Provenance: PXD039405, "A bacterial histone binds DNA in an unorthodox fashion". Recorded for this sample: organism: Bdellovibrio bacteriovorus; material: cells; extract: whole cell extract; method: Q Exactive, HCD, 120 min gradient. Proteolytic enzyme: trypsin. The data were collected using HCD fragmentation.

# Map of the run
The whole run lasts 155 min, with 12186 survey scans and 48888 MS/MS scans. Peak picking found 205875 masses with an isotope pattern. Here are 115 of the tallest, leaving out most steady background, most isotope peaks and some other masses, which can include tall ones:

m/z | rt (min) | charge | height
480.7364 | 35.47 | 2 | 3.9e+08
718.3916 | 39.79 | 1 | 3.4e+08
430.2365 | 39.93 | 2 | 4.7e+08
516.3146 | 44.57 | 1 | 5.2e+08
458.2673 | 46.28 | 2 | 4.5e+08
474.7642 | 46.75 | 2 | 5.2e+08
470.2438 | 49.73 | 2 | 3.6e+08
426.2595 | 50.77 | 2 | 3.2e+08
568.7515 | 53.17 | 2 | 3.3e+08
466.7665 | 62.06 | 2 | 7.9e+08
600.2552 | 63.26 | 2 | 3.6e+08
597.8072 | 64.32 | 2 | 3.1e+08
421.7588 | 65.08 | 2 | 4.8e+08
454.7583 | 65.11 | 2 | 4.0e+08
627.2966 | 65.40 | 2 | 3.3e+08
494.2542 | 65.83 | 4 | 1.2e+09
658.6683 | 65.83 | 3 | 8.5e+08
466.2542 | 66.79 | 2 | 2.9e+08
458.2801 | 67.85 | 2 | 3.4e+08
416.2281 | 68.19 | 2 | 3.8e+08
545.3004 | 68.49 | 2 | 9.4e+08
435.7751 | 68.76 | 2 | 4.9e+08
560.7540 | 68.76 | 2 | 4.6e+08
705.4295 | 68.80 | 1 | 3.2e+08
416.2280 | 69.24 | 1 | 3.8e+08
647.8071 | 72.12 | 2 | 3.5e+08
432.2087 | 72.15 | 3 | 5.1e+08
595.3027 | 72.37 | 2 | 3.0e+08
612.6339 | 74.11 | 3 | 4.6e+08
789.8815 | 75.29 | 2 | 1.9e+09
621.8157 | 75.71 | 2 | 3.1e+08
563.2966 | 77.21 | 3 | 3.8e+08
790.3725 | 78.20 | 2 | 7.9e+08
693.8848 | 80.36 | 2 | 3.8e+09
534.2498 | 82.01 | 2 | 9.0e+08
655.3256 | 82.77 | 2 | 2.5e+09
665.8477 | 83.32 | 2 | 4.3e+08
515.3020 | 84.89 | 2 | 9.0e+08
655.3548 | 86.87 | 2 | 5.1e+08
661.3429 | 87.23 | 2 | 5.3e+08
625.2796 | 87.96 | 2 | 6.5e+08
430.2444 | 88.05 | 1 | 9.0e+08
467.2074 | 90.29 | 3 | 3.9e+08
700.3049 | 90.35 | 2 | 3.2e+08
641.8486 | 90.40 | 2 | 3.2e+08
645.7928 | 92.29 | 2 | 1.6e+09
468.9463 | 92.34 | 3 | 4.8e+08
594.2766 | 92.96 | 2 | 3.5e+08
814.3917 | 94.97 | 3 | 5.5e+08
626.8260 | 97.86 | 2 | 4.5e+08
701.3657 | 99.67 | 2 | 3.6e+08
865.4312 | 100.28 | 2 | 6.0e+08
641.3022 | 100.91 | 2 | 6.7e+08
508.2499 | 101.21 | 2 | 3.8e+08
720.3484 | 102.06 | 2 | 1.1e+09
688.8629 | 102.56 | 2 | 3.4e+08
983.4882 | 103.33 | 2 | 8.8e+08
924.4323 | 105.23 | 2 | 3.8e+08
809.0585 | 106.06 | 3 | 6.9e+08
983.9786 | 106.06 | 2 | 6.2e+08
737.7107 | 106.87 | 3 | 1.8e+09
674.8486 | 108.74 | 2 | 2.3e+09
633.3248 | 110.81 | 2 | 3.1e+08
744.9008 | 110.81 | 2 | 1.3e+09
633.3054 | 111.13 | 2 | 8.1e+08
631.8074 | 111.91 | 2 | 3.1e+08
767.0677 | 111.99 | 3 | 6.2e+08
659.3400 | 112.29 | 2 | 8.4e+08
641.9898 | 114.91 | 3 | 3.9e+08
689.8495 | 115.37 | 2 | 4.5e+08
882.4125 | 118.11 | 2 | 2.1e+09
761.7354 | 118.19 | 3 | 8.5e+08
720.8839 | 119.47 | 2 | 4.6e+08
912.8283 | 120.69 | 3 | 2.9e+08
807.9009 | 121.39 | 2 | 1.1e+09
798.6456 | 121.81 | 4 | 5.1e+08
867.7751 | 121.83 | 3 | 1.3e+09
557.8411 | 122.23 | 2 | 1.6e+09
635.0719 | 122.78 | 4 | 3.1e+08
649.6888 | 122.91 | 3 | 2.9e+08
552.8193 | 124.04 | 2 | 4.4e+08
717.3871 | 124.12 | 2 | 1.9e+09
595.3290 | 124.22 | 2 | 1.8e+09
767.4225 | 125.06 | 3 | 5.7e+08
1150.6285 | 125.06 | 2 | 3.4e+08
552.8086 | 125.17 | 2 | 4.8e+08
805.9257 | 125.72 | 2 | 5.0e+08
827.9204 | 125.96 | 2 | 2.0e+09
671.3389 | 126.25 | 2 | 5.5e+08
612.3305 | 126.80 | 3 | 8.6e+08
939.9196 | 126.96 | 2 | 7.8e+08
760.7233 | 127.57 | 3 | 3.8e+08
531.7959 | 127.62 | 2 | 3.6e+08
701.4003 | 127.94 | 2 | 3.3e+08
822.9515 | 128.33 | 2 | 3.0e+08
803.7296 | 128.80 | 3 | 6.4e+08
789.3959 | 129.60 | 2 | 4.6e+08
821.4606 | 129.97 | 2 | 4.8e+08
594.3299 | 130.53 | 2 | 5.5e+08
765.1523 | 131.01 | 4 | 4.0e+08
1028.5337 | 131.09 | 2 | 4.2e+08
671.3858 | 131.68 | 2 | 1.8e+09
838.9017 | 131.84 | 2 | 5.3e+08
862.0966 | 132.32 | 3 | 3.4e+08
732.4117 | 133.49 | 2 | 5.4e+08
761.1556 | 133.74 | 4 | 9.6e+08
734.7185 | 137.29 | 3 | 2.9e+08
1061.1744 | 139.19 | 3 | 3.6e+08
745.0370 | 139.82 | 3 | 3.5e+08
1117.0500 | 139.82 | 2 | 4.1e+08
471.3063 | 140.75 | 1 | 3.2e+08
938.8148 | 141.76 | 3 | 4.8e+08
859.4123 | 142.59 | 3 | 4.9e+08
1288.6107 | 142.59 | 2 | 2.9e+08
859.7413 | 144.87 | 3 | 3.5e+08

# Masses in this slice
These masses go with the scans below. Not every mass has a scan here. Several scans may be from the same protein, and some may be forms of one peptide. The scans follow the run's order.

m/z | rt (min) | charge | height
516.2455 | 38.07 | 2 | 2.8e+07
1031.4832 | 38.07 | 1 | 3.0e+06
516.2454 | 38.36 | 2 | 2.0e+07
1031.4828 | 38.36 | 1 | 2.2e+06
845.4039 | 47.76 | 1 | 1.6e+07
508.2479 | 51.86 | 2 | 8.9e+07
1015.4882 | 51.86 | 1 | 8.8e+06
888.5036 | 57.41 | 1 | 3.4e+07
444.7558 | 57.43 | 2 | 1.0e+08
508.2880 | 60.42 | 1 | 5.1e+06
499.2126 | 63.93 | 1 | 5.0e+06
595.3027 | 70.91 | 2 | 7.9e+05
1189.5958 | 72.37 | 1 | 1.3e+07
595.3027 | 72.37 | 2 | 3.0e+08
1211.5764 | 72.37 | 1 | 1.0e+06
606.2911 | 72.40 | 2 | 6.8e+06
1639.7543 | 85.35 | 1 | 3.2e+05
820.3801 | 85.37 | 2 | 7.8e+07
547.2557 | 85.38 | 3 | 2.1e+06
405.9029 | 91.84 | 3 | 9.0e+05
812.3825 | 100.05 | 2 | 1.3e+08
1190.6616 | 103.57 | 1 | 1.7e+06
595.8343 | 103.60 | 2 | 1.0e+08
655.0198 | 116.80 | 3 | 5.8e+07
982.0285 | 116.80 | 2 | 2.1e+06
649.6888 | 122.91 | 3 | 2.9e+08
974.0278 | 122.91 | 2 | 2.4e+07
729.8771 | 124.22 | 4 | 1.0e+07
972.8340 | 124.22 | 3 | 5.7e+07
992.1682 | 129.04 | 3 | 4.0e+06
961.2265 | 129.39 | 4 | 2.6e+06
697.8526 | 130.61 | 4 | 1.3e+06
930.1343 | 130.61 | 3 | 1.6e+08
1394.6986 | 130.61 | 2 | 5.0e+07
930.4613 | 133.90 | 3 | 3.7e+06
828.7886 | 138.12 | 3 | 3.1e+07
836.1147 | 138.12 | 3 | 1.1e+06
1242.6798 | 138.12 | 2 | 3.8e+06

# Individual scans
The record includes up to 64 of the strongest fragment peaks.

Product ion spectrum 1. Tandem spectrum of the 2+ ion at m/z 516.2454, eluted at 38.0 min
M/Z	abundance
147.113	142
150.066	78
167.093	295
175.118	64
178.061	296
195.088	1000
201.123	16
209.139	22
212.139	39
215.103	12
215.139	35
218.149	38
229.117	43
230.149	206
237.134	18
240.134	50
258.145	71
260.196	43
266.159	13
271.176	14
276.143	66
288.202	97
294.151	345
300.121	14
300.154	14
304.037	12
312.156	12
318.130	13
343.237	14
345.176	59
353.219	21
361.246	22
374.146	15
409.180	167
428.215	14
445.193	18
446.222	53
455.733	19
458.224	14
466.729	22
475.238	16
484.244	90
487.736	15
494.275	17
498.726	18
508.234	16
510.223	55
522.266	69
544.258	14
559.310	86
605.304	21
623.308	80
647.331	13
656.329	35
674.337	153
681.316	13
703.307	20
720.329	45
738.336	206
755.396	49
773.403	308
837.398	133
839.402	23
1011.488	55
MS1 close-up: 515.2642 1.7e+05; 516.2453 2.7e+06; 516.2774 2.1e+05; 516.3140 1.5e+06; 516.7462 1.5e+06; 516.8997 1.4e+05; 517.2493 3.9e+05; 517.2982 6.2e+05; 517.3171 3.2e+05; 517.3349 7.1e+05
Proposed sequence: GHVDLTDM[Oxidation]K, probability 99%
Fragment matches: b2 = 195.088, b3 = 294.151, y7-CH4SO = 773.403, a2 = 167.093, b7 = 738.336, y2-CH4SO = 230.149, b4 = 409.180, y6-CH4SO = 674.337, y1 = 147.113, y7 = 837.398, prec-CH4SO^2 = 484.244, b6 = 623.308, b5 = 522.266, b3-H2O = 276.143, y3-CH4SO = 345.176, y4 = 510.223, y4-CH4SO = 446.222, b7-H2O = 720.329, int(DL) = 229.117, int(LT) = 215.139, int(HV-CO) = 209.139, b6-H2O = 605.304, y8-CH4SO^2 = 455.733, int(HV) = 237.134, int(DLTD) = 445.193, int(DL-CO) = 201.123, y8^2 = 487.736, a3 = 266.159, b6^2 = 312.156, int(VD) = 215.103

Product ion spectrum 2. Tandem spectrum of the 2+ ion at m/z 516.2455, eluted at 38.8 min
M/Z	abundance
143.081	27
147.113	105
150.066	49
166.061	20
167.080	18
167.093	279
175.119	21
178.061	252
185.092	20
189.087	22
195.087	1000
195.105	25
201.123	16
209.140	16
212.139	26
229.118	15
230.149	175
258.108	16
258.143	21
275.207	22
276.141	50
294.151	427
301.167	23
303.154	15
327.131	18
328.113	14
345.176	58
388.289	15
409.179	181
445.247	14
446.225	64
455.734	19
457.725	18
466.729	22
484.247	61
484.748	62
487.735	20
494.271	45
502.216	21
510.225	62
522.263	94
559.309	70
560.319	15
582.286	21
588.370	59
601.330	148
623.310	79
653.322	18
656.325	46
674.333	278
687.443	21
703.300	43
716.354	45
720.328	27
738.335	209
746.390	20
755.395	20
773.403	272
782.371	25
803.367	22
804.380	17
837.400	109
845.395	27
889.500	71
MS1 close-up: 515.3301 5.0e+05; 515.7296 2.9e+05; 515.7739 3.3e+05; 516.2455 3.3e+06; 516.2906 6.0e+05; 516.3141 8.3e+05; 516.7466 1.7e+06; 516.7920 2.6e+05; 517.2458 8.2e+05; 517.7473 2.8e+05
The same precursor as scan 1. Shared peaks include that scan's b4, b5, b6, b7, y1, y4, y7 and y8^2.
Proposed sequence: GHVDLTDM[Oxidation]K, probability 99%
Fragment matches: b2 = 195.087, b3 = 294.151, a2 = 167.093, y6-CH4SO = 674.333, y7-CH4SO = 773.403, b7 = 738.335, b4 = 409.179, y2-CH4SO = 230.149, y7 = 837.400, y1 = 147.113, b5 = 522.263, b6 = 623.310, y5-CH4SO = 559.309, y4-CH4SO = 446.225, y4 = 510.225, prec-CH4SO^2 iso1 = 484.748, prec-CH4SO^2 = 484.247, y3-CH4SO = 345.176, b3-H2O = 276.141, a5 = 494.271, b7-H2O = 720.328, y8^2 = 487.735, y8-CH4SO^2 = 455.734, int(DL-CO) = 201.123, int(DL) = 229.118, b6-H2O^2 = 303.154

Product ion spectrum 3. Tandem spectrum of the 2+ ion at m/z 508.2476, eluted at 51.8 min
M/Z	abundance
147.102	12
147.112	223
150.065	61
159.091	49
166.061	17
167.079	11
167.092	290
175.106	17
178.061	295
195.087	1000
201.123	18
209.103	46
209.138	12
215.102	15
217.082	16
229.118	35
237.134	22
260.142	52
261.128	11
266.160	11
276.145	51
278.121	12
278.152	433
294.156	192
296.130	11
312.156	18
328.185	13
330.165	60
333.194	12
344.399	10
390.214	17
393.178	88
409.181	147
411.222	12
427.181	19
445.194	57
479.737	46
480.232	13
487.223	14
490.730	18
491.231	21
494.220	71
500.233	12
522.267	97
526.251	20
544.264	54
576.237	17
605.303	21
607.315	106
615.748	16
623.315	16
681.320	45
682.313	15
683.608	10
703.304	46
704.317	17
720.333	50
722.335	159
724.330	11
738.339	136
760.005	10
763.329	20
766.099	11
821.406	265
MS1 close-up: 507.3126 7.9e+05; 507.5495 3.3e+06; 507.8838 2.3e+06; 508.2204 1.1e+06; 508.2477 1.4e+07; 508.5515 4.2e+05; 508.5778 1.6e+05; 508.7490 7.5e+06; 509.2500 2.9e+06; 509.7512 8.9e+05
Compared with scan 1, the neutral mass is about 16.00 Da lighter. The peaks in common include that scan's b2, b3, b4, b5, b6, b6^2, b7 and y1. Shifted by that mass, divided by the ion's charge: scan 1's y4 to 494.220, y7 to 821.406, y8^2 to 479.737.
Proposed sequence: GHVDLTDMK, probability 99%
Fragment matches: b2 = 195.087, y2 = 278.152, a2 = 167.092, y7 = 821.406, y1 = 147.112, b3 = 294.156, y6 = 722.335, b4 = 409.181, b7 = 738.339, y5 = 607.315, b5 = 522.267, y3 = 393.178, y4 = 494.220, int(DLT) = 330.165, int(DLTD) = 445.194, y2-H2O = 260.142, b3-H2O = 276.145, b7-H2O = 720.333, y8^2 = 479.737, int(DL) = 229.118, int(HV) = 237.134, b6-H2O = 605.303, int(DL-CO) = 201.123, b6^2 = 312.156, int(TD) = 217.082, b6 = 623.315, int(VD) = 215.102, int(VDL) = 328.185, int(HV-CO) = 209.138, y2-NH3 = 261.128, a3 = 266.160

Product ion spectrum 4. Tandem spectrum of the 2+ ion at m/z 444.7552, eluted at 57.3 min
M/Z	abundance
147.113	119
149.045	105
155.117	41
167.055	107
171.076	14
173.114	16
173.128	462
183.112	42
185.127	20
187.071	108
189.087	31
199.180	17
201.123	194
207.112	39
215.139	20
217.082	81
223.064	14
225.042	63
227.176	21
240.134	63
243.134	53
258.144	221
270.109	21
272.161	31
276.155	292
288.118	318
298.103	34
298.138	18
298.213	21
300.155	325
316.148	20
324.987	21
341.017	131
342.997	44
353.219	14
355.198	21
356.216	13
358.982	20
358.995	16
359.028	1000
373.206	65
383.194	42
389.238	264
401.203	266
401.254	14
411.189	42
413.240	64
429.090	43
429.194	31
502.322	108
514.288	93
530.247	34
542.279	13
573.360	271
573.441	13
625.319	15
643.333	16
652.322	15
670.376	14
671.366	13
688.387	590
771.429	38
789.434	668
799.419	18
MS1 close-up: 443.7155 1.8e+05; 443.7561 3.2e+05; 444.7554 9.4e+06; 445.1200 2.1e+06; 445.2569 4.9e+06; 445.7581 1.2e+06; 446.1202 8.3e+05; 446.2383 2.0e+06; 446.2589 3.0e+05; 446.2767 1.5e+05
Proposed sequence: VTDALIEK, probability 99%
Fragment matches: y7 = 789.434, y6 = 688.387, a2 = 173.128, int(DAL) = 300.155, int(TDA) = 288.118, y2 = 276.155, y5 = 573.360, int(TDAL) = 401.203, y3 = 389.238, y2-H2O = 258.144, b2 = 201.123, y1 = 147.113, int(DA) = 187.071, y4 = 502.322, int(TD) = 217.082, int(DALI) = 413.240, int(IE) = 243.134, b2-H2O = 183.112, y7-H2O = 771.429, int(TD-CO) = 189.087, int(LI) = 227.176, int(ALI) = 298.213, int(TDA-H2O) = 270.109, b3 = 316.148, int(AL) = 185.127, int(IE-CO) = 215.139, b3-H2O = 298.138, int(LI-CO) = 199.180, y6-H2O = 670.376, int(LIE) = 356.216, y6-NH3 = 671.366

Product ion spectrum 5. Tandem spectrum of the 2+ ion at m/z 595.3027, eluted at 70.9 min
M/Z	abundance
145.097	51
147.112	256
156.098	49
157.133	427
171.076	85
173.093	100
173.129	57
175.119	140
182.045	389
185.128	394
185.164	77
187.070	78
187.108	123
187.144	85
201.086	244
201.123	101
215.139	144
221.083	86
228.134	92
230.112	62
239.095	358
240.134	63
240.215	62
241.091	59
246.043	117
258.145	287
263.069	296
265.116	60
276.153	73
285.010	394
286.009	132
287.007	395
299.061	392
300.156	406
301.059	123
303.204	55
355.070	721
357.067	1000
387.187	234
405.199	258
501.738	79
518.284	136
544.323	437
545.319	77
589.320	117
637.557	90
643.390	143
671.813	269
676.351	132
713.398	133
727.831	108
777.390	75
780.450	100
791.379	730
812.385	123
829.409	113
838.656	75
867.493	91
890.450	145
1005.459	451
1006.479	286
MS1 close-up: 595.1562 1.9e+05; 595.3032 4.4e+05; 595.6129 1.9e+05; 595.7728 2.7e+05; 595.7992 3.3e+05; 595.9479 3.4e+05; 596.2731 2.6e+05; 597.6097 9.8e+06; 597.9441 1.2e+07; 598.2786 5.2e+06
Proposed sequence: LADVDSAIEEK, probability 99%
Fragment matches: y7 = 791.379, a2 = 157.133, b3 = 300.156, b2 = 185.128, y2-H2O = 258.145, y3 = 405.199, y1 = 147.112, y3-H2O = 387.187, y8 = 890.450, y4 = 518.284, y6 = 676.351, y5 = 589.320, y2 = 276.153

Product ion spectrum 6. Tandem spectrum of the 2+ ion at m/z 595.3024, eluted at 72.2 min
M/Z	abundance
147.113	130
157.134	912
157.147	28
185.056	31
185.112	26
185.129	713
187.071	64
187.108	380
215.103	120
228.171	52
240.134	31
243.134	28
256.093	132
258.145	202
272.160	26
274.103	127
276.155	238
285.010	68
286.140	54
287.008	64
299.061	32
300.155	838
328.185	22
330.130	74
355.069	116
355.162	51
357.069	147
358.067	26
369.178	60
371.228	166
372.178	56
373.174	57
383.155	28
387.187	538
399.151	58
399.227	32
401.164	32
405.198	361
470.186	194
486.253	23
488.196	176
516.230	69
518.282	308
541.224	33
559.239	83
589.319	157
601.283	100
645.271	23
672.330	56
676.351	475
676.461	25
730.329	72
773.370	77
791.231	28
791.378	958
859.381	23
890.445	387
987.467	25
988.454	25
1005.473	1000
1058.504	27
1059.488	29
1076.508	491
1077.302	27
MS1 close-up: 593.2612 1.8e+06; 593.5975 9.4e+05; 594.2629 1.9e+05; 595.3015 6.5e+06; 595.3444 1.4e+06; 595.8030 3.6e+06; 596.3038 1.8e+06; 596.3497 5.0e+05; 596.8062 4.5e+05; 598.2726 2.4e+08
Same precursor as scan 5. The peaks in common include scan 5's y1, y2, y3, y4, y5, y6, y7 and y8.
Proposed sequence: LADVDSAIEEK, probability 99%
Fragment matches: y9 = 1005.473, y7 = 791.378, a2 = 157.134, b3 = 300.155, b2 = 185.129, y3-H2O = 387.187, y10 = 1076.508, y6 = 676.351, y8 = 890.445, int(DV-CO) = 187.108, y3 = 405.198, y4 = 518.282, y2 = 276.155, y2-H2O = 258.145, a4 = 371.228, y5 = 589.319, int(DSA-H2O) = 256.093, y1 = 147.113, int(DSA) = 274.103, int(DV) = 215.103, b6 = 601.283, y7-H2O = 773.370, int(DVD) = 330.130, int(AD) = 187.071, int(VDSA) = 373.174, int(IEE) = 372.178, int(ADV) = 286.140, b4 = 399.227, int(ADVD) = 401.164, y10-NH3 = 1059.488, int(IE) = 243.134, y10-H2O = 1058.504, a3 = 272.160, y9-NH3 = 988.454, y9-H2O = 987.467

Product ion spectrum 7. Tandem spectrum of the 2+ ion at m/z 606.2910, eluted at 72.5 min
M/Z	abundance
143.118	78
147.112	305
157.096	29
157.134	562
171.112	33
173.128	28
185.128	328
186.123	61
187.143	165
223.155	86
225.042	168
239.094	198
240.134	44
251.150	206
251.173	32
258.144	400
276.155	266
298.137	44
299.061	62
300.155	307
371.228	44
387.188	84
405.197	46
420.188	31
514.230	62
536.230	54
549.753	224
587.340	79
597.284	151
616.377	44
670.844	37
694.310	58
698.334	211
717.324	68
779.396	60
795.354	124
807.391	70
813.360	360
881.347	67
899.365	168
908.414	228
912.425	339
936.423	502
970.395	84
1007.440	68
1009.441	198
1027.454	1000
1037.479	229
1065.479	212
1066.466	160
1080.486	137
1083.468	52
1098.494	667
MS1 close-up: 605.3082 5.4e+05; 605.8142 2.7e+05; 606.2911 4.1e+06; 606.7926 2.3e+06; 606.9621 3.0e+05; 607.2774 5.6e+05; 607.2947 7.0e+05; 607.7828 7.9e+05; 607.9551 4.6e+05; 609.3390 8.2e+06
Compared with scan 5, the neutral mass is about 21.98 Da heavier. Recurring here: that scan's b2, b3, y1, y2 and y3. Shifted by that mass: scan 5's y7 to 813.360, y8 to 912.425.
Proposed sequence: LADVDSAIEEK with a sodium ion in place of a proton (+21.982 Da); the site is not settled, probability 90%
Fragment matches: y9 = 1027.454, y10 = 1098.494, a2 = 157.134, b9 = 936.423, y2-H2O = 258.144, y7 = 813.360, y8 = 912.425, b2 = 185.128, b3 = 300.155, y1 = 147.112, y2 = 276.155, a10 = 1037.479, y10^2 = 549.753, b10 = 1065.479, y9-H2O = 1009.441, prec-H2O^2 = 597.284, y10-H2O = 1080.486, y7-H2O = 795.354, y3-H2O = 387.188, b8 = 807.391, y9^2 = 514.230, b7 = 694.310, b5 = 536.230, y3 = 405.197

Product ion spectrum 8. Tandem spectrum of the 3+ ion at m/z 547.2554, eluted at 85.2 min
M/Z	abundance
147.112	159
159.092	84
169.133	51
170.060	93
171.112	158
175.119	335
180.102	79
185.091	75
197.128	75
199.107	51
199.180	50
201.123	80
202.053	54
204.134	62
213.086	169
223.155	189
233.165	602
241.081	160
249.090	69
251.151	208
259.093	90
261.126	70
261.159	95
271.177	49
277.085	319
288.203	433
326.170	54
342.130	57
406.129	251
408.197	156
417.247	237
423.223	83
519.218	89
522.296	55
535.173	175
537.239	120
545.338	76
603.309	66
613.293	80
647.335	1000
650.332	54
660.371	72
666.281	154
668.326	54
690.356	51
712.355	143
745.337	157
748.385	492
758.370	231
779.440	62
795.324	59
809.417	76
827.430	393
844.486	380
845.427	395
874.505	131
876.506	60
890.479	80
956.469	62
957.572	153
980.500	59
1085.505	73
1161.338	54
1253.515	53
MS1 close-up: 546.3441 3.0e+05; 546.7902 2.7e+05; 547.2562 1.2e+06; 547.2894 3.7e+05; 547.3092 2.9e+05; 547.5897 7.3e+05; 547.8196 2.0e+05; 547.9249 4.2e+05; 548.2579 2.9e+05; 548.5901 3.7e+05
Proposed sequence: FLM[Oxidation]EEEPTTEEIR, probability 99%
Fragment matches: y5 = 647.335, a2 = 233.165, y6 = 748.385, y2 = 288.203, y7 = 845.427, y7-H2O = 827.430, y1 = 175.119, int(M[Oxidation]E) = 277.085, int(M[Oxidation]EE) = 406.129, y3 = 417.247, int(M[Oxidation]EEE) = 535.173, int(EE-H2O) = 241.081, int(PT-CO) = 171.112, b3 = 408.197, b5 = 666.281, b4 = 537.239, b2 = 261.159, int(EE) = 259.093, y7^2 = 423.223, y9-H2O = 1085.505, int(LM[Oxidation]) = 261.126, int(M[Oxidation]E-CO) = 249.090, y8-H2O = 956.469, b6 = 795.324, int(PT) = 199.107, y2-NH3 = 271.177

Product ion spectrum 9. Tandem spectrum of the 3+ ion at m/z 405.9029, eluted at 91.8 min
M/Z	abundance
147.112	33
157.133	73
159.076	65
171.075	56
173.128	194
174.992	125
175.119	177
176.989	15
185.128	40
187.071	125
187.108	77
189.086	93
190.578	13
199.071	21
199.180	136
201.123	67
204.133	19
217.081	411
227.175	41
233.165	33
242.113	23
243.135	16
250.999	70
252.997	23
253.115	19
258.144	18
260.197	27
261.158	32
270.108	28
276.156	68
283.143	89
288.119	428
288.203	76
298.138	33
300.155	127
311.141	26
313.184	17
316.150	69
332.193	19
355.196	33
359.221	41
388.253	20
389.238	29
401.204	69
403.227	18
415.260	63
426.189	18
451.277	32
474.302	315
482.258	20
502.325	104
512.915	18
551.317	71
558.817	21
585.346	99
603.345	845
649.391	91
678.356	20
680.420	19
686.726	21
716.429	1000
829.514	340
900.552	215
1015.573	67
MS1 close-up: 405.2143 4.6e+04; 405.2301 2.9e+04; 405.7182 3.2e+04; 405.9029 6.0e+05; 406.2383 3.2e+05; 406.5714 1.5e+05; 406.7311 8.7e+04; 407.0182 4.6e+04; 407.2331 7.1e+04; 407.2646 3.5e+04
Relative to scan 4, this peptide measures about 327.19 Da heavier. Recurring here: that scan's b2 and b3. Shifted by that mass: scan 4's y1 to 474.302 (y3 here), y2 to 603.345 (y4 here), y3 to 716.429 (y5 here), y4 to 829.514 (y6 here), y5 to 900.552 (y7 here).
Proposed sequence: VTDALIEK[Carboxymethyl]LR, probability 75% / something unlisted, probability 25%
Fragment matches: y5 = 716.429, y4 = 603.345, int(TDA) = 288.119, int(TD) = 217.081, y6 = 829.514, y3 = 474.302, y7 = 900.552, a2 = 173.128, y1 = 175.119, int(LI-CO) = 199.180, int(DAL) = 300.155, int(DA) = 187.071, int(TD-CO) = 189.086, y2 = 288.203, int(AL-CO) = 157.133, b3 = 316.150, int(TDAL) = 401.204, b2 = 201.123, y8 = 1015.573, int(DA-CO) = 159.076, y6^2 = 415.260, int(LI) = 227.175, int(AL) = 185.128, b3-H2O = 298.138, int(TDA-H2O) = 270.108, y9^2 = 558.817, int(TD-H2O) = 199.071, b5-H2O = 482.258, int(IE) = 243.135

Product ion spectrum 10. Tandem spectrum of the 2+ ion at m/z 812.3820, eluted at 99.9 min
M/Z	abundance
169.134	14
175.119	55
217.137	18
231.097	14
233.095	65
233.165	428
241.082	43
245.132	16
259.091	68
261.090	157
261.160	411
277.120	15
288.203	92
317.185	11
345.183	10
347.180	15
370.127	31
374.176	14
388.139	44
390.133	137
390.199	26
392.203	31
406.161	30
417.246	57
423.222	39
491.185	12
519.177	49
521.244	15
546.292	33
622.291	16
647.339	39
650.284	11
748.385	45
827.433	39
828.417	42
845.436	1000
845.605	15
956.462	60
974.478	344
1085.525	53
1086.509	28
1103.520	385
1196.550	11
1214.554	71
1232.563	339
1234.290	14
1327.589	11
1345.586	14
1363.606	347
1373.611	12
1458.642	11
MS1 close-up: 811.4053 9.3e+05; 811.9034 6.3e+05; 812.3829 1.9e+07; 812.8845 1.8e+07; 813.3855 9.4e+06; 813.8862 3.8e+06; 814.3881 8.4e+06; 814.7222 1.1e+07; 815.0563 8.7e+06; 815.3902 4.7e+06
Relative to scan 8, this peptide measures about 15.99 Da lighter. Shared peaks include scan 8's b2, y1, y2, y3, y5, y6, y7 and y7^2. Moved by the same mass: that scan's b3 to 392.203, b4 to 521.244, b5 to 650.284.
Proposed sequence: FLMEEEPTTEEIR, probability 99%
Fragment matches: y7 = 845.436, a2 = 233.165, b2 = 261.160, y9 = 1103.520, y11 = 1363.606, y8 = 974.478, y10 = 1232.563, int(ME) = 261.090, int(MEE) = 390.133, y2 = 288.203, y10-H2O = 1214.554, int(EE) = 259.091, int(ME-CO) = 233.095, y8-H2O = 956.462, y3 = 417.246, y1 = 175.119, int(MEEE) = 519.177, y6 = 748.385, int(EE-H2O) = 241.082, y7-NH3 = 828.417, y7-H2O = 827.433, y7^2 = 423.222, y5 = 647.339, y4 = 546.292, b3 = 392.203, int(LM-CO) = 217.137, a5 = 622.291, int(LM) = 245.132, b4 = 521.244, int(TE) = 231.097, int(LME) = 374.176, y11-H2O = 1345.586, b5 = 650.284

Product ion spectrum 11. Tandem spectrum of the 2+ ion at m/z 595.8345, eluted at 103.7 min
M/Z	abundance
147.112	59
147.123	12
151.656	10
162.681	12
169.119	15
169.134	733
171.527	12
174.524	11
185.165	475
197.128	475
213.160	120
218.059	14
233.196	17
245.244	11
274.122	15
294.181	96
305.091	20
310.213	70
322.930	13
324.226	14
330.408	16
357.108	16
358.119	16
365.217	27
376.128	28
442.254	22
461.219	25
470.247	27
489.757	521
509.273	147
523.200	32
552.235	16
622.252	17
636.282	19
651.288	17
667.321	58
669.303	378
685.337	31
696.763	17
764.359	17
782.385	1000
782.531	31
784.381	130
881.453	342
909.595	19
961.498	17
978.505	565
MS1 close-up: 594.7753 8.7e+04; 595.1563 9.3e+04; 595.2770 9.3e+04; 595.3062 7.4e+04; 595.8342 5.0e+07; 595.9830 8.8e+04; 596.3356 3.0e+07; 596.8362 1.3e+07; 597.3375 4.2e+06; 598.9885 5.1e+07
Proposed sequence: LVPVLC[Carbamidomethyl]GSAFK, probability 99%
Fragment matches: y7 = 782.385, int(VP-CO) = 169.134, y9 = 978.505, y9^2 = 489.757, int(VP) = 197.128, a2 = 185.165, y6 = 669.303, y8 = 881.453, y5 = 509.273, b2 = 213.160, y2 = 294.181, b3 = 310.213, y1 = 147.112, int(C[Carbamidomethyl]GSA) = 376.128, y3 = 365.217, int(C[Carbamidomethyl]GS) = 305.091, y6-H2O = 651.288, int(LC[Carbamidomethyl]) = 274.122, int(C[Carbamidomethyl]G) = 218.059

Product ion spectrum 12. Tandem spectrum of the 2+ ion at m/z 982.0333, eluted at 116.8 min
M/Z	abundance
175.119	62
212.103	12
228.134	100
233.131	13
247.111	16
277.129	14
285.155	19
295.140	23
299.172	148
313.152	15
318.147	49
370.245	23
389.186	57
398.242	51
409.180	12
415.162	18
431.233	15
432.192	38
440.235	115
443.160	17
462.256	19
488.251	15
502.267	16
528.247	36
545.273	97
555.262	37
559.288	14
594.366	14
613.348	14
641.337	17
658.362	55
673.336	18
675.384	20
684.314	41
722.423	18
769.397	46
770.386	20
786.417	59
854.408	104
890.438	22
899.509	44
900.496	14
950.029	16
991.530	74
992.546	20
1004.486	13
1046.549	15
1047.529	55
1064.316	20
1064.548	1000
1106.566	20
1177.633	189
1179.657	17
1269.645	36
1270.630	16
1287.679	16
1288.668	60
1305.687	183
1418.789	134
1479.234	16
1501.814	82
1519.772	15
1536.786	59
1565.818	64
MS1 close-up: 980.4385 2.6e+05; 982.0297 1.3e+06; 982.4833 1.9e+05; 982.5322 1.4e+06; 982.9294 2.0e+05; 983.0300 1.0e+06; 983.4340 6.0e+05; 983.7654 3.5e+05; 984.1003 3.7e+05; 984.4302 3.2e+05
Proposed sequence: LNAVM[Oxidation]IQIPIGLEDQHR, probability 90%
Fragment matches: y9 = 1064.548, y10 = 1177.633, y11 = 1305.687, b3 = 299.172, y12 = 1418.789, y3 = 440.235, y7 = 854.408, b2 = 228.134, b5 = 545.273, y13-CH4SO = 1501.814, y13 = 1565.818, y1 = 175.119, y11-NH3 = 1288.668, b7 = 786.417, int(M[Oxidation]IQ) = 389.186, b6 = 658.362, y9-NH3 = 1047.529, b4 = 398.242, int(AVM[Oxidation]) = 318.147, b7-NH3 = 769.397, b8 = 899.509, y5 = 684.314, int(NAVM[Oxidation]) = 432.192, y4 = 555.262, b5-NH3 = 528.247, a4 = 370.245, int(NAV) = 285.155, b7-CH4SO = 722.423, b6-NH3 = 641.337, prec-CH4SO^2 = 950.029, y11-H2O = 1287.679, int(VM[Oxidation]) = 247.111, int(M[Oxidation]IQI) = 502.267, int(VM[Oxidation]IQ) = 488.251, y9-H2O = 1046.549, int(AVM[Oxidation]I) = 431.233

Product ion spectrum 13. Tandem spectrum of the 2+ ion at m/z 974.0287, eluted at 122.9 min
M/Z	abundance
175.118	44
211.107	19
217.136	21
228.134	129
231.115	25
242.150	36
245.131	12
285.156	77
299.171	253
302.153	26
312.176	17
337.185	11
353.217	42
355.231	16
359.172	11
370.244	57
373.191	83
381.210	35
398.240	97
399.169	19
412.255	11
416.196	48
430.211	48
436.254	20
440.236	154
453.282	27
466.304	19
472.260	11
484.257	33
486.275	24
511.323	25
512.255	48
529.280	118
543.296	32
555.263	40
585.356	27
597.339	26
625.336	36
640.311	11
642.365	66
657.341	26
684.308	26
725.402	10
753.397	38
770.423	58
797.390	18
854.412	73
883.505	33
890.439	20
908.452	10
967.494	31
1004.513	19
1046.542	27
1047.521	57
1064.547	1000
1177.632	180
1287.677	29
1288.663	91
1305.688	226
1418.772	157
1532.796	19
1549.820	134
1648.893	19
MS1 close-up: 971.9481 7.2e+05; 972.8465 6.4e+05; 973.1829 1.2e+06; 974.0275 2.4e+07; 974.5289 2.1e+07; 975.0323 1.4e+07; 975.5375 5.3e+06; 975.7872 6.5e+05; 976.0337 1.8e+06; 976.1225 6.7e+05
Relative to scan 12, this peptide measures about 16.01 Da lighter. Shared peaks include that scan's y3, y4, y5, y7, y9, y10, y11 and y12. Shifted by that mass: that scan's b6 to 642.365, b7 to 770.423, b8 to 883.505, y13 to 1549.820.
Proposed sequence: LNAVMIQIPIGLEDQHR, probability 99%
Fragment matches: y9 = 1064.547, b3 = 299.171, y11 = 1305.688, y10 = 1177.632, y12 = 1418.772, y3 = 440.236, y13 = 1549.820, b2 = 228.134, b5 = 529.280, b4 = 398.240, y11-NH3 = 1288.663, int(MIQ) = 373.191, int(NAV) = 285.156, y7 = 854.412, b6 = 642.365, b7 = 770.423, y9-NH3 = 1047.521, a4 = 370.244, b5-NH3 = 512.255, int(NAVM) = 416.196, y1 = 175.118, y4 = 555.263, b7-NH3 = 753.397, b6-NH3 = 625.336, int(IQ) = 242.150, b4-NH3 = 381.210, b8 = 883.505, y8 = 967.494, y11-H2O = 1287.677, y9-H2O = 1046.542, int(AVM) = 302.153, y5 = 684.308, int(VM) = 231.115, int(MIQI) = 486.275, int(MI-CO) = 217.136, b2-NH3 = 211.107, y13-NH3 = 1532.796, y14 = 1648.893, y6 = 797.390, y2 = 312.176, int(MI) = 245.131, int(VMIQ) = 472.260

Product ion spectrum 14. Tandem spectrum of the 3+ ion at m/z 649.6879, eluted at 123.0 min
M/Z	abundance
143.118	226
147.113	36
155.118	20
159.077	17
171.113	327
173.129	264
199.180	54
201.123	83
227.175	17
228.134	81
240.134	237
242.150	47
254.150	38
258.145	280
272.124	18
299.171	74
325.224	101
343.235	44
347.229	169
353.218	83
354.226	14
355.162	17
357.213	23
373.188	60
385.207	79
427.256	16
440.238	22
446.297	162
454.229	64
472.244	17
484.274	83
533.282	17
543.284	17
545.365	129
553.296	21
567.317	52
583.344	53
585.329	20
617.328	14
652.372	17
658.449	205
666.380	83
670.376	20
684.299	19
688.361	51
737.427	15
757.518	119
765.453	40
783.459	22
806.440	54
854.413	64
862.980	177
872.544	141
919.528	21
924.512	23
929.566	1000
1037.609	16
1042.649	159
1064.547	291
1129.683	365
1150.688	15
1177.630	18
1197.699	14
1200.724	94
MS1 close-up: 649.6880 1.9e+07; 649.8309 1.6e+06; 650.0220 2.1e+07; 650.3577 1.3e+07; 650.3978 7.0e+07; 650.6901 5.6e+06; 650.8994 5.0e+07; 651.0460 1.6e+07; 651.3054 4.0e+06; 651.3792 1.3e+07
The same neutral mass as scan 13, in a different charge state and at about the same time. The peaks in common include that scan's b2, b3, y3, y5, y7, y9 and y10.
Proposed sequence: LNAVMIQIPIGLEDQHR, probability 90%
Fragment matches: y9 = 1064.547, b2 = 228.134, b3 = 299.171, y7 = 854.413, y3 = 440.238, y5 = 684.299, y10 = 1177.630
Likely interfering peptide: VASIGDVIVVSIK (2+), giving y1 = 147.113, b2 = 171.113, b3 = 258.145, y3 = 347.229, y4 = 446.297, y5 = 545.365, y6 = 658.449, y7 = 757.518, y8 = 872.544, y9 = 929.566, y10 = 1042.649, y11 = 1129.683, y12 = 1200.724

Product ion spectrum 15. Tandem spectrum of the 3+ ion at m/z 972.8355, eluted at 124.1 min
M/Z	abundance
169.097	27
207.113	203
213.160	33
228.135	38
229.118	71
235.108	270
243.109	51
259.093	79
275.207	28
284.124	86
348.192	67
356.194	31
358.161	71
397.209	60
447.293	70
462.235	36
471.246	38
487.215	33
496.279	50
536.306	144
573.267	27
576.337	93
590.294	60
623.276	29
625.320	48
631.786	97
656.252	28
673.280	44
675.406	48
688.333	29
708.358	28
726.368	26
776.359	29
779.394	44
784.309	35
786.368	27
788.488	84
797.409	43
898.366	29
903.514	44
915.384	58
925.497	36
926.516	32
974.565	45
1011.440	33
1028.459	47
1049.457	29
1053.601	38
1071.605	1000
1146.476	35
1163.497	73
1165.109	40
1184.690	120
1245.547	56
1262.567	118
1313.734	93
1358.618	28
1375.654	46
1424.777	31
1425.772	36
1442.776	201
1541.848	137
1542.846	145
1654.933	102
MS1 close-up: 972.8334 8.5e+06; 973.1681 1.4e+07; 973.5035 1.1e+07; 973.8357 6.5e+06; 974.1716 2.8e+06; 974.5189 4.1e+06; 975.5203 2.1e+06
Proposed sequence: AYINQGESGENVLVEEIPADLVETAKK, probability 99%
Fragment matches: y10 = 1071.605, b2 = 235.108, a2 = 207.113, y13 = 1442.776, y14 iso1 = 1542.846, y10^2 = 536.306, y14 = 1541.848, y11 = 1184.690, b12 = 1262.567, y15 = 1654.933, y5 = 576.337, y12 = 1313.734, int(PAD) = 284.124, y7 = 788.488, int(EE) = 259.093, b11 = 1163.497, int(VE) = 229.118, int(VEE) = 358.161, y4 = 447.293, b3 = 348.192, int(IPAD) = 397.209, b5 = 590.294, b12-NH3 = 1245.547, int(NQ) = 243.109, int(PADLV) = 496.279, y6 = 675.406, int(PADLVE) = 625.320, b13 = 1375.654, y8 = 903.514, int(LVEE) = 471.246, y10-H2O = 1053.601, int(IN) = 228.135, b4 = 462.235, y13-H2O iso1 = 1425.772, b11-NH3 = 1146.476, int(VL) = 213.160, int(INQ) = 356.194, y13-H2O = 1424.777, b10 = 1049.457, b7 = 776.359, b13-NH3 = 1358.618, y2 = 275.207, b5-NH3 = 573.267, int(PA) = 169.097

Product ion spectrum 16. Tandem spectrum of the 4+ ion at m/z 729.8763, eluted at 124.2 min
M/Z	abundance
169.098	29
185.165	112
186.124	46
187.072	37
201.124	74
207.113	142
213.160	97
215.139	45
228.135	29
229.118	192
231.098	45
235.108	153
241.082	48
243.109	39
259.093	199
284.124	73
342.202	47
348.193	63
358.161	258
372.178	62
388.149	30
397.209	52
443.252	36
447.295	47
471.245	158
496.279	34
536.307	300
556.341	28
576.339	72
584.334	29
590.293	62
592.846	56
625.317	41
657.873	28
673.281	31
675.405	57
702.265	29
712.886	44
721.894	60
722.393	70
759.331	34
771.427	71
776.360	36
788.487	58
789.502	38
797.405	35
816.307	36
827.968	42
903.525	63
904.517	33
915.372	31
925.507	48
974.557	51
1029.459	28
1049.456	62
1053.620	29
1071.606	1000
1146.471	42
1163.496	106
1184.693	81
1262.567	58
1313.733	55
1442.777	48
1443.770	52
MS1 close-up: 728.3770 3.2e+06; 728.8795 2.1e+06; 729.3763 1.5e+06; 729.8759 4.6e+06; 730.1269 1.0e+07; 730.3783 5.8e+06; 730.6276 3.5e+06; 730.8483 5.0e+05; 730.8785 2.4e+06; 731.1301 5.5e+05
The same neutral mass as scan 15, in a different charge state and at about the same time. Shared peaks include scan 15's y6, y7, y8, y10, y10^2, y11, y12 and y13.
Proposed sequence: AYINQGESGENVLVEEIPADLVETAKK, probability 99%
Fragment matches: y10 = 1071.606, y10^2 = 536.307, int(VEE) = 358.161, int(EE) = 259.093, int(VE) = 229.118, int(LVEE) = 471.245, b2 = 235.108, a2 = 207.113, int(VL-CO) = 185.165, b11 = 1163.496, int(VL) = 213.160, y11 = 1184.693, int(VE-CO) = 201.124, int(PAD) = 284.124, y5 = 576.339, y14^2 = 771.427, y13^2 iso1 = 722.393, y8 = 903.525, b3 = 348.193, b10 = 1049.456, int(EEI) = 372.178, b5 = 590.293, y13^2 = 721.894, y7 = 788.487, b12 = 1262.567, y6 = 675.405, y11^2 = 592.846, y12 = 1313.733, int(IPAD) = 397.209, y13 iso1 = 1443.770, y9 = 974.557, int(EE-H2O) = 241.082, y13 = 1442.777, y4 = 447.295, int(LVE) = 342.202, int(ET) = 231.098, y13-H2O^2 = 712.886, y15^2 = 827.968, b11-NH3 = 1146.471, int(PADLVE) = 625.317, int(NQ) = 243.109, int(GE) = 187.072, y8-H2O^2 = 443.252, b7 = 776.360, int(PADLV) = 496.279, b7-NH3 = 759.331, int(SGEN) = 388.149, y11-NH3^2 = 584.334, int(PA) = 169.098, int(IN) = 228.135

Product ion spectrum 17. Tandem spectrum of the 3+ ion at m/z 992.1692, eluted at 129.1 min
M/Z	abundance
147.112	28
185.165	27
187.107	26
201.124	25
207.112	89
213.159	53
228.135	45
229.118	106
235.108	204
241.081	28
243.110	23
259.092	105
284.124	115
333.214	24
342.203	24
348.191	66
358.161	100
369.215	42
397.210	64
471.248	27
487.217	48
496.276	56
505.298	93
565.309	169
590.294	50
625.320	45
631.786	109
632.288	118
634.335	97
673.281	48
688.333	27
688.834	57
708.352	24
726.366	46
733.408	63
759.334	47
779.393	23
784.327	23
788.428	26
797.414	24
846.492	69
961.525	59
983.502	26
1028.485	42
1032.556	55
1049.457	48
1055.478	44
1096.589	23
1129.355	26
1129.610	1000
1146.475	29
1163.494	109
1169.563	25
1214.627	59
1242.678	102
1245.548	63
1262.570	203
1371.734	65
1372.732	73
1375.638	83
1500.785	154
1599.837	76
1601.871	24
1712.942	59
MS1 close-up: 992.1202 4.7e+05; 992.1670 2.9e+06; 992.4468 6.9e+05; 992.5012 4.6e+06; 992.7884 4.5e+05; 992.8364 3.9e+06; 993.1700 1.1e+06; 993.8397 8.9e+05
Relative to scan 15, the neutral mass is about 58.00 Da heavier. Recurring here: that scan's b2, b3, b5, b10, b11, b12 and b13. Shifted by that mass: that scan's y2 to 333.214, y4 to 505.298, y5 to 634.335, y6 to 733.408, y7 to 846.492.
Proposed sequence: AYINQGESGENVLVEEIPADLVETAK[Carboxymethyl]K, probability 70% / something unlisted, probability 30%
Fragment matches: y10 = 1129.610, b2 = 235.108, b12 = 1262.570, y10^2 = 565.309, y13 = 1500.785, int(PAD) = 284.124, b11 = 1163.494, int(VE) = 229.118, int(EE) = 259.092, y11 = 1242.678, int(VEE) = 358.161, y5 = 634.335, y4 = 505.298, a2 = 207.112, b13 = 1375.638, y14 = 1599.837, y12 iso1 = 1372.732, y7 = 846.492, b3 = 348.191, y12 = 1371.734, int(IPAD) = 397.210, y6 = 733.408, b12-NH3 = 1245.548, y8 = 961.525, y15 = 1712.942, int(PADLV) = 496.276, y9 = 1032.556, int(VL) = 213.159, b5 = 590.294, b10 = 1049.457, b7-NH3 = 759.334, int(PADLVE) = 625.320, int(IN) = 228.135, b11-NH3 = 1146.475, int(EE-H2O) = 241.081, y1 = 147.112, int(VL-CO) = 185.165, int(LVEE) = 471.248, int(VE-CO) = 201.124, y2 = 333.214, int(LVE) = 342.203, int(NQ) = 243.110

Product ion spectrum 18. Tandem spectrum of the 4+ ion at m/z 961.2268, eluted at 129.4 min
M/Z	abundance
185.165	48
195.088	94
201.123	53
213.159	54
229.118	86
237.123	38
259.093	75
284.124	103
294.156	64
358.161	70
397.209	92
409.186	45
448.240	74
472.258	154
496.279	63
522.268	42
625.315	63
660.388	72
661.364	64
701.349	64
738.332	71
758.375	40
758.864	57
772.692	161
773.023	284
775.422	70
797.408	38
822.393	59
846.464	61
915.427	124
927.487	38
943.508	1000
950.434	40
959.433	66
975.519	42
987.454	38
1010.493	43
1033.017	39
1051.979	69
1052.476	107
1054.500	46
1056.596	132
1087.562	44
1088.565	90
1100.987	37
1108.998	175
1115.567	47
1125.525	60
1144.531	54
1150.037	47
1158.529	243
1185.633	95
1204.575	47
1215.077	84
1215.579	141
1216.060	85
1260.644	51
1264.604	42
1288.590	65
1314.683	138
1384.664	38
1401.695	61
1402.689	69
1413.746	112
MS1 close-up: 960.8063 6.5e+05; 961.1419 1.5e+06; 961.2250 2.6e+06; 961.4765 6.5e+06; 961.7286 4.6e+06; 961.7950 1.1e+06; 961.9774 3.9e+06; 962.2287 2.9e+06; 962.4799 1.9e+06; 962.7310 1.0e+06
Relative to scan 3, this peptide measures about 2826.40 Da heavier. The peaks in common include scan 3's b2, b3, b4, b5 and b7.
Proposed sequence: GHVDLTDMK[Carbamidomethyl]AYINQGESGENVLVEEIPADLVETAK, probability 70% / something unlisted, probability 30%
Fragment matches: y9 = 943.508, b21^3 iso1 = 773.023, b21^2 = 1158.529, b20^2 = 1108.998, b21^3 = 772.692, y9^2 = 472.258, b22^2 iso1 = 1215.579, y12 = 1314.683, y10 = 1056.596, b16^2 = 915.427, y13 = 1413.746, b19^2 iso1 = 1052.476, int(PAD) = 284.124, y11 = 1185.633, b2 = 195.088, int(IPAD) = 397.209, int(DL) = 229.118, b22^2 = 1215.077, int(EE) = 259.093, y4 = 448.240, y6 = 660.388, b7 = 738.332, int(VEE) = 358.161, y7 = 775.422, b12 iso1 = 1402.689, b19^2 = 1051.979, b11 = 1288.590, b3 = 294.156, b12^2 = 701.349, int(PADLVE) = 625.315, int(PADLV) = 496.279, y8 = 846.464, b12 = 1401.695, b10 = 1125.525, b14^2 = 822.393, int(VL) = 213.159, y2-NH3 = 201.123, int(VL-CO) = 185.165, b9 = 1054.500, b4 = 409.186, b23^2 = 1264.604, b5 = 522.268, b13^2 = 758.375, b17-NH3^2 = 950.434, b12-NH3 = 1384.664, b18^2 = 987.454

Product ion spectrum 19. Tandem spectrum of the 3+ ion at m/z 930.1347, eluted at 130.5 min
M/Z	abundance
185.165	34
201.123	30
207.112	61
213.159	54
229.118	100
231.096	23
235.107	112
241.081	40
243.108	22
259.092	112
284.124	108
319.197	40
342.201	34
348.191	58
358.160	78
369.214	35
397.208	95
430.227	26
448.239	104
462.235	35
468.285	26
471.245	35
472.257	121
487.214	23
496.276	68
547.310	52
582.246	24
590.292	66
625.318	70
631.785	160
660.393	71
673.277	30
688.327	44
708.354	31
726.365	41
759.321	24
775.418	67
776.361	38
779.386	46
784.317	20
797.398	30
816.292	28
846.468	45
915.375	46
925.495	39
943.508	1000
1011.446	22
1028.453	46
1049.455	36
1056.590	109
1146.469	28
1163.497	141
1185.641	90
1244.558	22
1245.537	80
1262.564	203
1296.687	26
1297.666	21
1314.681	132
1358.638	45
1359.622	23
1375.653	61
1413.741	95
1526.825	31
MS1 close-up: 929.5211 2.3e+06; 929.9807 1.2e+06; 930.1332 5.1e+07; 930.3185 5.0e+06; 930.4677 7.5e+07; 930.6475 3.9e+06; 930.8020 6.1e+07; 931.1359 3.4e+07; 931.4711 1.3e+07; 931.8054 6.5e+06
Against scan 16, this peptide measures about 128.09 Da lighter. Shared peaks include scan 16's b2, b3, b5, b7, b10, b11 and b12. Shifted by that mass: scan 16's y4 to 319.197 (y3 here), y5 to 448.239 (y4 here), y6 to 547.310 (y5 here), y7 to 660.393 (y6 here), y8 to 775.418 (y7 here).
Proposed sequence: AYINQGESGENVLVEEIPADLVETAK, probability 99%
Fragment matches: y9 = 943.508, b12 = 1262.564, b11 = 1163.497, y12 = 1314.681, y9^2 = 472.257, int(EE) = 259.092, b2 = 235.107, y10 = 1056.590, int(PAD) = 284.124, y4 = 448.239, int(VE) = 229.118, int(IPAD) = 397.208, y13 = 1413.741, y11 = 1185.641, b12-NH3 = 1245.537, int(VEE) = 358.160, y6 = 660.393, int(PADLVE) = 625.318, int(PADLV) = 496.276, y7 = 775.418, b5 = 590.292, a2 = 207.112, b13 = 1375.653, b3 = 348.191, int(VL) = 213.159, y5 = 547.310, int(EE-H2O) = 241.081, y3 = 319.197, y9-H2O = 925.495, b7 = 776.361, b10 = 1049.455, b4 = 462.235, int(LVEE) = 471.245, int(VL-CO) = 185.165, int(LVE) = 342.201, y14 = 1526.825, y2-NH3 = 201.123, b11-NH3 = 1146.469, y4-H2O = 430.227, int(ET) = 231.096, b12-H2O = 1244.558, int(NQ) = 243.108

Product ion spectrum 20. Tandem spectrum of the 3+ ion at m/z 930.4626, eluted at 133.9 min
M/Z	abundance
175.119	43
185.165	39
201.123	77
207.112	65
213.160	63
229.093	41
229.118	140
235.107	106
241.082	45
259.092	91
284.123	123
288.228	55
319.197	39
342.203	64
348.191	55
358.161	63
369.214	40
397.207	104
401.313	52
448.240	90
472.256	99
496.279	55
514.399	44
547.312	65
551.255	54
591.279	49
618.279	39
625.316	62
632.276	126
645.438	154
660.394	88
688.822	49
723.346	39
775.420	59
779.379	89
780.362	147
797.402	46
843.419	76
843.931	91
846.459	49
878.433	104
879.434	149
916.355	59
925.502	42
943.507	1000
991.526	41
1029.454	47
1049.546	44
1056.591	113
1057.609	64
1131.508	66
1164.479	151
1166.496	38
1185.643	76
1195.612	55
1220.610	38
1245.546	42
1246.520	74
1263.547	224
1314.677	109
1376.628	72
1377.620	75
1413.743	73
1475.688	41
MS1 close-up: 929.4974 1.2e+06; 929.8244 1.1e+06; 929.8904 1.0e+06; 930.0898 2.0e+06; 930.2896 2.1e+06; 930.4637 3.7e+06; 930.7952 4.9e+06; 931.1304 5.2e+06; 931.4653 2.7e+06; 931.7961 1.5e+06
Relative to scan 19, the neutral mass is about 0.98 Da heavier. Recurring here: that scan's y6, y7, y9, y9^2, y10, y11, y12 and y13. Shifted by that mass: that scan's b5 to 591.279, b11 to 1164.479, b12 to 1263.547, b13 to 1376.628.
Proposed sequence: AYIN[Deamidated]QGESGENVLVEEIPADLVETAK, probability 75% / AYINQ[Deamidated]GESGENVLVEEIPADLVETAK, probability 20%
Fragment matches for the leading candidate: y9 = 943.507, b12 = 1263.547, b11 = 1164.479, int(IN[Deamidated]) = 229.118, int(PAD) = 284.123, y10 = 1056.591, y12 = 1314.677, b2 = 235.107, int(IPAD) = 397.207, y9^2 = 472.256, int(EE) = 259.092, y4 = 448.240, y6 = 660.394, y2-NH3 = 201.123, y11 = 1185.643, b13 iso1 = 1377.620, b12-NH3 = 1246.520, y13 = 1413.743, b13 = 1376.628, a2 = 207.112, y5 = 547.312, int(LVE) = 342.203, int(VL) = 213.160, int(VEE) = 358.161, int(PADLVE) = 625.316, y7 = 775.420, int(PADLV) = 496.279, b3 = 348.191, b5 = 591.279, y8 = 846.459, int(EE-H2O) = 241.082, b12-H2O = 1245.546, y9-H2O = 925.502, b14 = 1475.688, y3 = 319.197, int(VL-CO) = 185.165

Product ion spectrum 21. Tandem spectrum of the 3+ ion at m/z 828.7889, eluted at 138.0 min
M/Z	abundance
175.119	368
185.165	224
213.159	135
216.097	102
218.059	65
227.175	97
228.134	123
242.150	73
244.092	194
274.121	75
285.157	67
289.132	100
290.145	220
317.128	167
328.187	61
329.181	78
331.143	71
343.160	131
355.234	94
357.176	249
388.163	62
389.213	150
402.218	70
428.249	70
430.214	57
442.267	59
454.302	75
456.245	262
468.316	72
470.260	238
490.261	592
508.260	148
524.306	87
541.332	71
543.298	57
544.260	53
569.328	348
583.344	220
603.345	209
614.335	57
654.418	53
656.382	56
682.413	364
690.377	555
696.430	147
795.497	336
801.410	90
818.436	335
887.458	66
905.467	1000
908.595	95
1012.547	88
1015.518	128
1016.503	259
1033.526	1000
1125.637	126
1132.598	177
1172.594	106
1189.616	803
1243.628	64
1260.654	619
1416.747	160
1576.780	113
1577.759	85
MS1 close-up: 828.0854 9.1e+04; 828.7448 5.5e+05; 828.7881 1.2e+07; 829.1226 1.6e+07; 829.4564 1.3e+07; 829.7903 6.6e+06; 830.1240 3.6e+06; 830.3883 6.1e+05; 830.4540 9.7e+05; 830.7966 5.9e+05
Proposed sequence: VLDGAILLLC[Carbamidomethyl]GVAGVQSQSITVDR, probability 99%
Fragment matches: y8 = 905.467, y9 = 1033.526, y11 = 1189.616, y12 = 1260.654, y4 = 490.261, y6 = 690.377, y1 = 175.119, b7 = 682.413, b6 = 569.328, b8 = 795.497, y7 = 818.436, b5 = 456.245, y9-NH3 = 1016.503, int(LDGA) = 357.176, a2 = 185.165, y2 = 290.145, y5 = 603.345, int(DGA) = 244.092, y10 = 1132.598, int(C[Carbamidomethyl]GV) = 317.128, y14 = 1416.747, y3 = 389.213, y9-H2O^2 = 508.260, b2 = 213.159, y9-H2O = 1015.518, b11 = 1125.637, int(VQ) = 228.134, y15 = 1576.780, y11-NH3 = 1172.594, int(QS) = 216.097, int(IL) = 227.175, int(GAIL) = 355.234, y7-NH3 = 801.410, int(QSI) = 329.181, int(LC[Carbamidomethyl]) = 274.121, int(GAI) = 242.150, a6 = 541.332, int(LC[Carbamidomethyl]G) = 331.143, a5 = 428.249, int(GVQ) = 285.157, y8-H2O = 887.458, int(C[Carbamidomethyl]G) = 218.059, y12-NH3 = 1243.628, int(C[Carbamidomethyl]GVA) = 388.163, b3 = 328.187, int(LC[Carbamidomethyl]GV) = 430.214, a7 = 654.418

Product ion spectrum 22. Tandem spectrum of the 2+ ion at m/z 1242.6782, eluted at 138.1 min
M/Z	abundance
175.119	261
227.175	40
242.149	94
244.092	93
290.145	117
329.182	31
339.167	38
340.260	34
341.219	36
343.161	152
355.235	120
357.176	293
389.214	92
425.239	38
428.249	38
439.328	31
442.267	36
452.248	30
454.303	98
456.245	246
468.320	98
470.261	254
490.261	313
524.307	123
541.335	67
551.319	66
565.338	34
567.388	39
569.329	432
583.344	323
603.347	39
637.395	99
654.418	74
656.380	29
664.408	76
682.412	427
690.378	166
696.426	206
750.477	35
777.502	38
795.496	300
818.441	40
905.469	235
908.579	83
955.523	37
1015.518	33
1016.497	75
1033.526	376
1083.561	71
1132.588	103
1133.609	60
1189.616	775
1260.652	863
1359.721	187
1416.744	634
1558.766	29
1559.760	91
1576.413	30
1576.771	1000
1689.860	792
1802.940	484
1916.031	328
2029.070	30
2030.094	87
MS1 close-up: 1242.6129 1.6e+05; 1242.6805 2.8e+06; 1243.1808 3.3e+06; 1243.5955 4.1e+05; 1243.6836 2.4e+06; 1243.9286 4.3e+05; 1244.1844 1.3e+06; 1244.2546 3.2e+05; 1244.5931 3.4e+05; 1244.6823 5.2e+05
The same neutral mass as scan 21, in a different charge state and at about the same time. Recurring here: that scan's y7, y8, y9, y10, y11, y12, y14 and y15.
Proposed sequence: VLDGAILLLC[Carbamidomethyl]GVAGVQSQSITVDR, probability 99%
Fragment matches: y15 = 1576.771, y12 = 1260.652, y16 = 1689.860, y11 = 1189.616, y14 = 1416.744, y17 = 1802.940, b6 = 569.329, b7 = 682.412, y9 = 1033.526, y18 = 1916.031, y4 = 490.261, b8 = 795.496, int(LDGA) = 357.176, y1 = 175.119, b5 = 456.245, y8 = 905.469, y13 = 1359.721, y6 = 690.378, int(GAIL) = 355.235, y2 = 290.145, y10 = 1132.588, int(GAI) = 242.149, int(DGA) = 244.092, y3 = 389.214, y15-NH3 = 1559.760, b9 = 908.579, b7-H2O = 664.408, y9-NH3 = 1016.497, a7 = 654.418, a6 = 541.335, b6-H2O = 551.319, int(IL) = 227.175, y7 = 818.441, y5 = 603.347, a5 = 428.249, int(ILL) = 340.260, y9-H2O = 1015.518, int(QSI) = 329.182, y15-H2O = 1558.766

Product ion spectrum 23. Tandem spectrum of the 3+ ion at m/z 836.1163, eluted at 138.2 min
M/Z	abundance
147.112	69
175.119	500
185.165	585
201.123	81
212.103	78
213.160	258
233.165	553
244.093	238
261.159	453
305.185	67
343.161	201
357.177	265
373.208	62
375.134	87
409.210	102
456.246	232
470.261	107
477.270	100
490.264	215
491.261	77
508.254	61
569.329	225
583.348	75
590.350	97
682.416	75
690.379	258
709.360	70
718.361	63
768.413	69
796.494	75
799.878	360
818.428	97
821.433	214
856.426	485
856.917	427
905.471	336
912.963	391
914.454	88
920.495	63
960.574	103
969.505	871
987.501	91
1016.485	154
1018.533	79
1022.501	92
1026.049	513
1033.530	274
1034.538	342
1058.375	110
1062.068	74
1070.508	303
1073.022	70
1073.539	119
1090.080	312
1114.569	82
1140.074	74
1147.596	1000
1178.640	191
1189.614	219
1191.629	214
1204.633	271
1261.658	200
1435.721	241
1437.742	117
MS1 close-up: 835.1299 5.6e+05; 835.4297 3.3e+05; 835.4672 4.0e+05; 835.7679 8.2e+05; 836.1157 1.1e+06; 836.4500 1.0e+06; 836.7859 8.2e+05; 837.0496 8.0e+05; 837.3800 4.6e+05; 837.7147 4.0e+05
Proposed sequence: unknown

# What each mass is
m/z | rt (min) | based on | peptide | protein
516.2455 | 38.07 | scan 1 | GHVDLTDM[Oxidation]K | fusA2
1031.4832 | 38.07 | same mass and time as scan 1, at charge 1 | GHVDLTDM[Oxidation]K | fusA2
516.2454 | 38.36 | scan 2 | GHVDLTDM[Oxidation]K | fusA2
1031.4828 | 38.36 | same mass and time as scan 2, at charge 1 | GHVDLTDM[Oxidation]K | fusA2
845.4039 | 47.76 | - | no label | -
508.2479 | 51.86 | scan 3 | GHVDLTDMK | fusA2
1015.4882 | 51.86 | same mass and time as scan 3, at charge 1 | GHVDLTDMK | fusA2
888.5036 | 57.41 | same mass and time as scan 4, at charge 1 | VTDALIEK | fusA2
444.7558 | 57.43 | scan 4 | VTDALIEK | fusA2
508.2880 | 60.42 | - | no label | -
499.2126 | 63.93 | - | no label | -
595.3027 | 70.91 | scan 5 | LADVDSAIEEK | fusA2
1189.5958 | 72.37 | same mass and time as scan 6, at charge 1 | LADVDSAIEEK | fusA2
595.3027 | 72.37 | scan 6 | LADVDSAIEEK | fusA2
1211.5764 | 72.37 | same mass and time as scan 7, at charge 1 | LADVDSAIEEK + a sodium ion in place of a proton (+21.982 Da) (site open) | fusA2
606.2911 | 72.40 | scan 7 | LADVDSAIEEK + a sodium ion in place of a proton (+21.982 Da) (site open) | fusA2
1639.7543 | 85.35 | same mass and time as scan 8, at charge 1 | FLM[Oxidation]EEEPTTEEIR | fusA2
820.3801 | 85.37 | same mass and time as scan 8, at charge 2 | FLM[Oxidation]EEEPTTEEIR | fusA2
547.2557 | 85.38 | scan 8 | FLM[Oxidation]EEEPTTEEIR | fusA2
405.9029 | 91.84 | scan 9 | VTDALIEK[Carboxymethyl]LR (uncertain) | fusA2, if the peptide is right
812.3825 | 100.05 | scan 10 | FLMEEEPTTEEIR | fusA2
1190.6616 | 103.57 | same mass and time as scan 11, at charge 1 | LVPVLC[Carbamidomethyl]GSAFK | fusA2
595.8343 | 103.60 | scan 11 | LVPVLC[Carbamidomethyl]GSAFK | fusA2
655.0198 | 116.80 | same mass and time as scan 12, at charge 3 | LNAVM[Oxidation]IQIPIGLEDQHR | fusA2
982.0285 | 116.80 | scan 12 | LNAVM[Oxidation]IQIPIGLEDQHR | fusA2
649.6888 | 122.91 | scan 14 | LNAVMIQIPIGLEDQHR | fusA2
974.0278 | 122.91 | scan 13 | LNAVMIQIPIGLEDQHR | fusA2
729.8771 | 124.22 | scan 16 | AYINQGESGENVLVEEIPADLVETAKK | fusA2
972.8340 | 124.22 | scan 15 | AYINQGESGENVLVEEIPADLVETAKK | fusA2
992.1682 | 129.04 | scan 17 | AYINQGESGENVLVEEIPADLVETAK[Carboxymethyl]K (uncertain) | fusA2, if the peptide is right
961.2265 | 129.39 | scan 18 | GHVDLTDMK[Carbamidomethyl]AYINQGESGENVLVEEIPADLVETAK (uncertain) | fusA2, if the peptide is right
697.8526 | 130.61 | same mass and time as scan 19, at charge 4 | AYINQGESGENVLVEEIPADLVETAK | fusA2
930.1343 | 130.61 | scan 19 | AYINQGESGENVLVEEIPADLVETAK | fusA2
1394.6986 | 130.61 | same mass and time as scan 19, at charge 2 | AYINQGESGENVLVEEIPADLVETAK | fusA2
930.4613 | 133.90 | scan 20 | AYIN[Deamidated]QGESGENVLVEEIPADLVETAK (site uncertain) | fusA2
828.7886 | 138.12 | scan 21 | VLDGAILLLC[Carbamidomethyl]GVAGVQSQSITVDR | fusA2
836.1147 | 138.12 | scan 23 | no label | -
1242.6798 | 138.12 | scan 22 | VLDGAILLLC[Carbamidomethyl]GVAGVQSQSITVDR | fusA2

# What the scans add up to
- Scans 1, 2, 3, 4, 5, 6, 7, 8, 10, 11, 12, 13, 14, 15, 16, 19, 20, 21 and 22: 9 peptides of Elongation factor G 2 (fusA2, Q6MP77). These scans cover residues 101-124, 150-157, 160-212, 221-244 and 256-266 of its 702 residues. Scans 9, 17 and 18 may belong here too.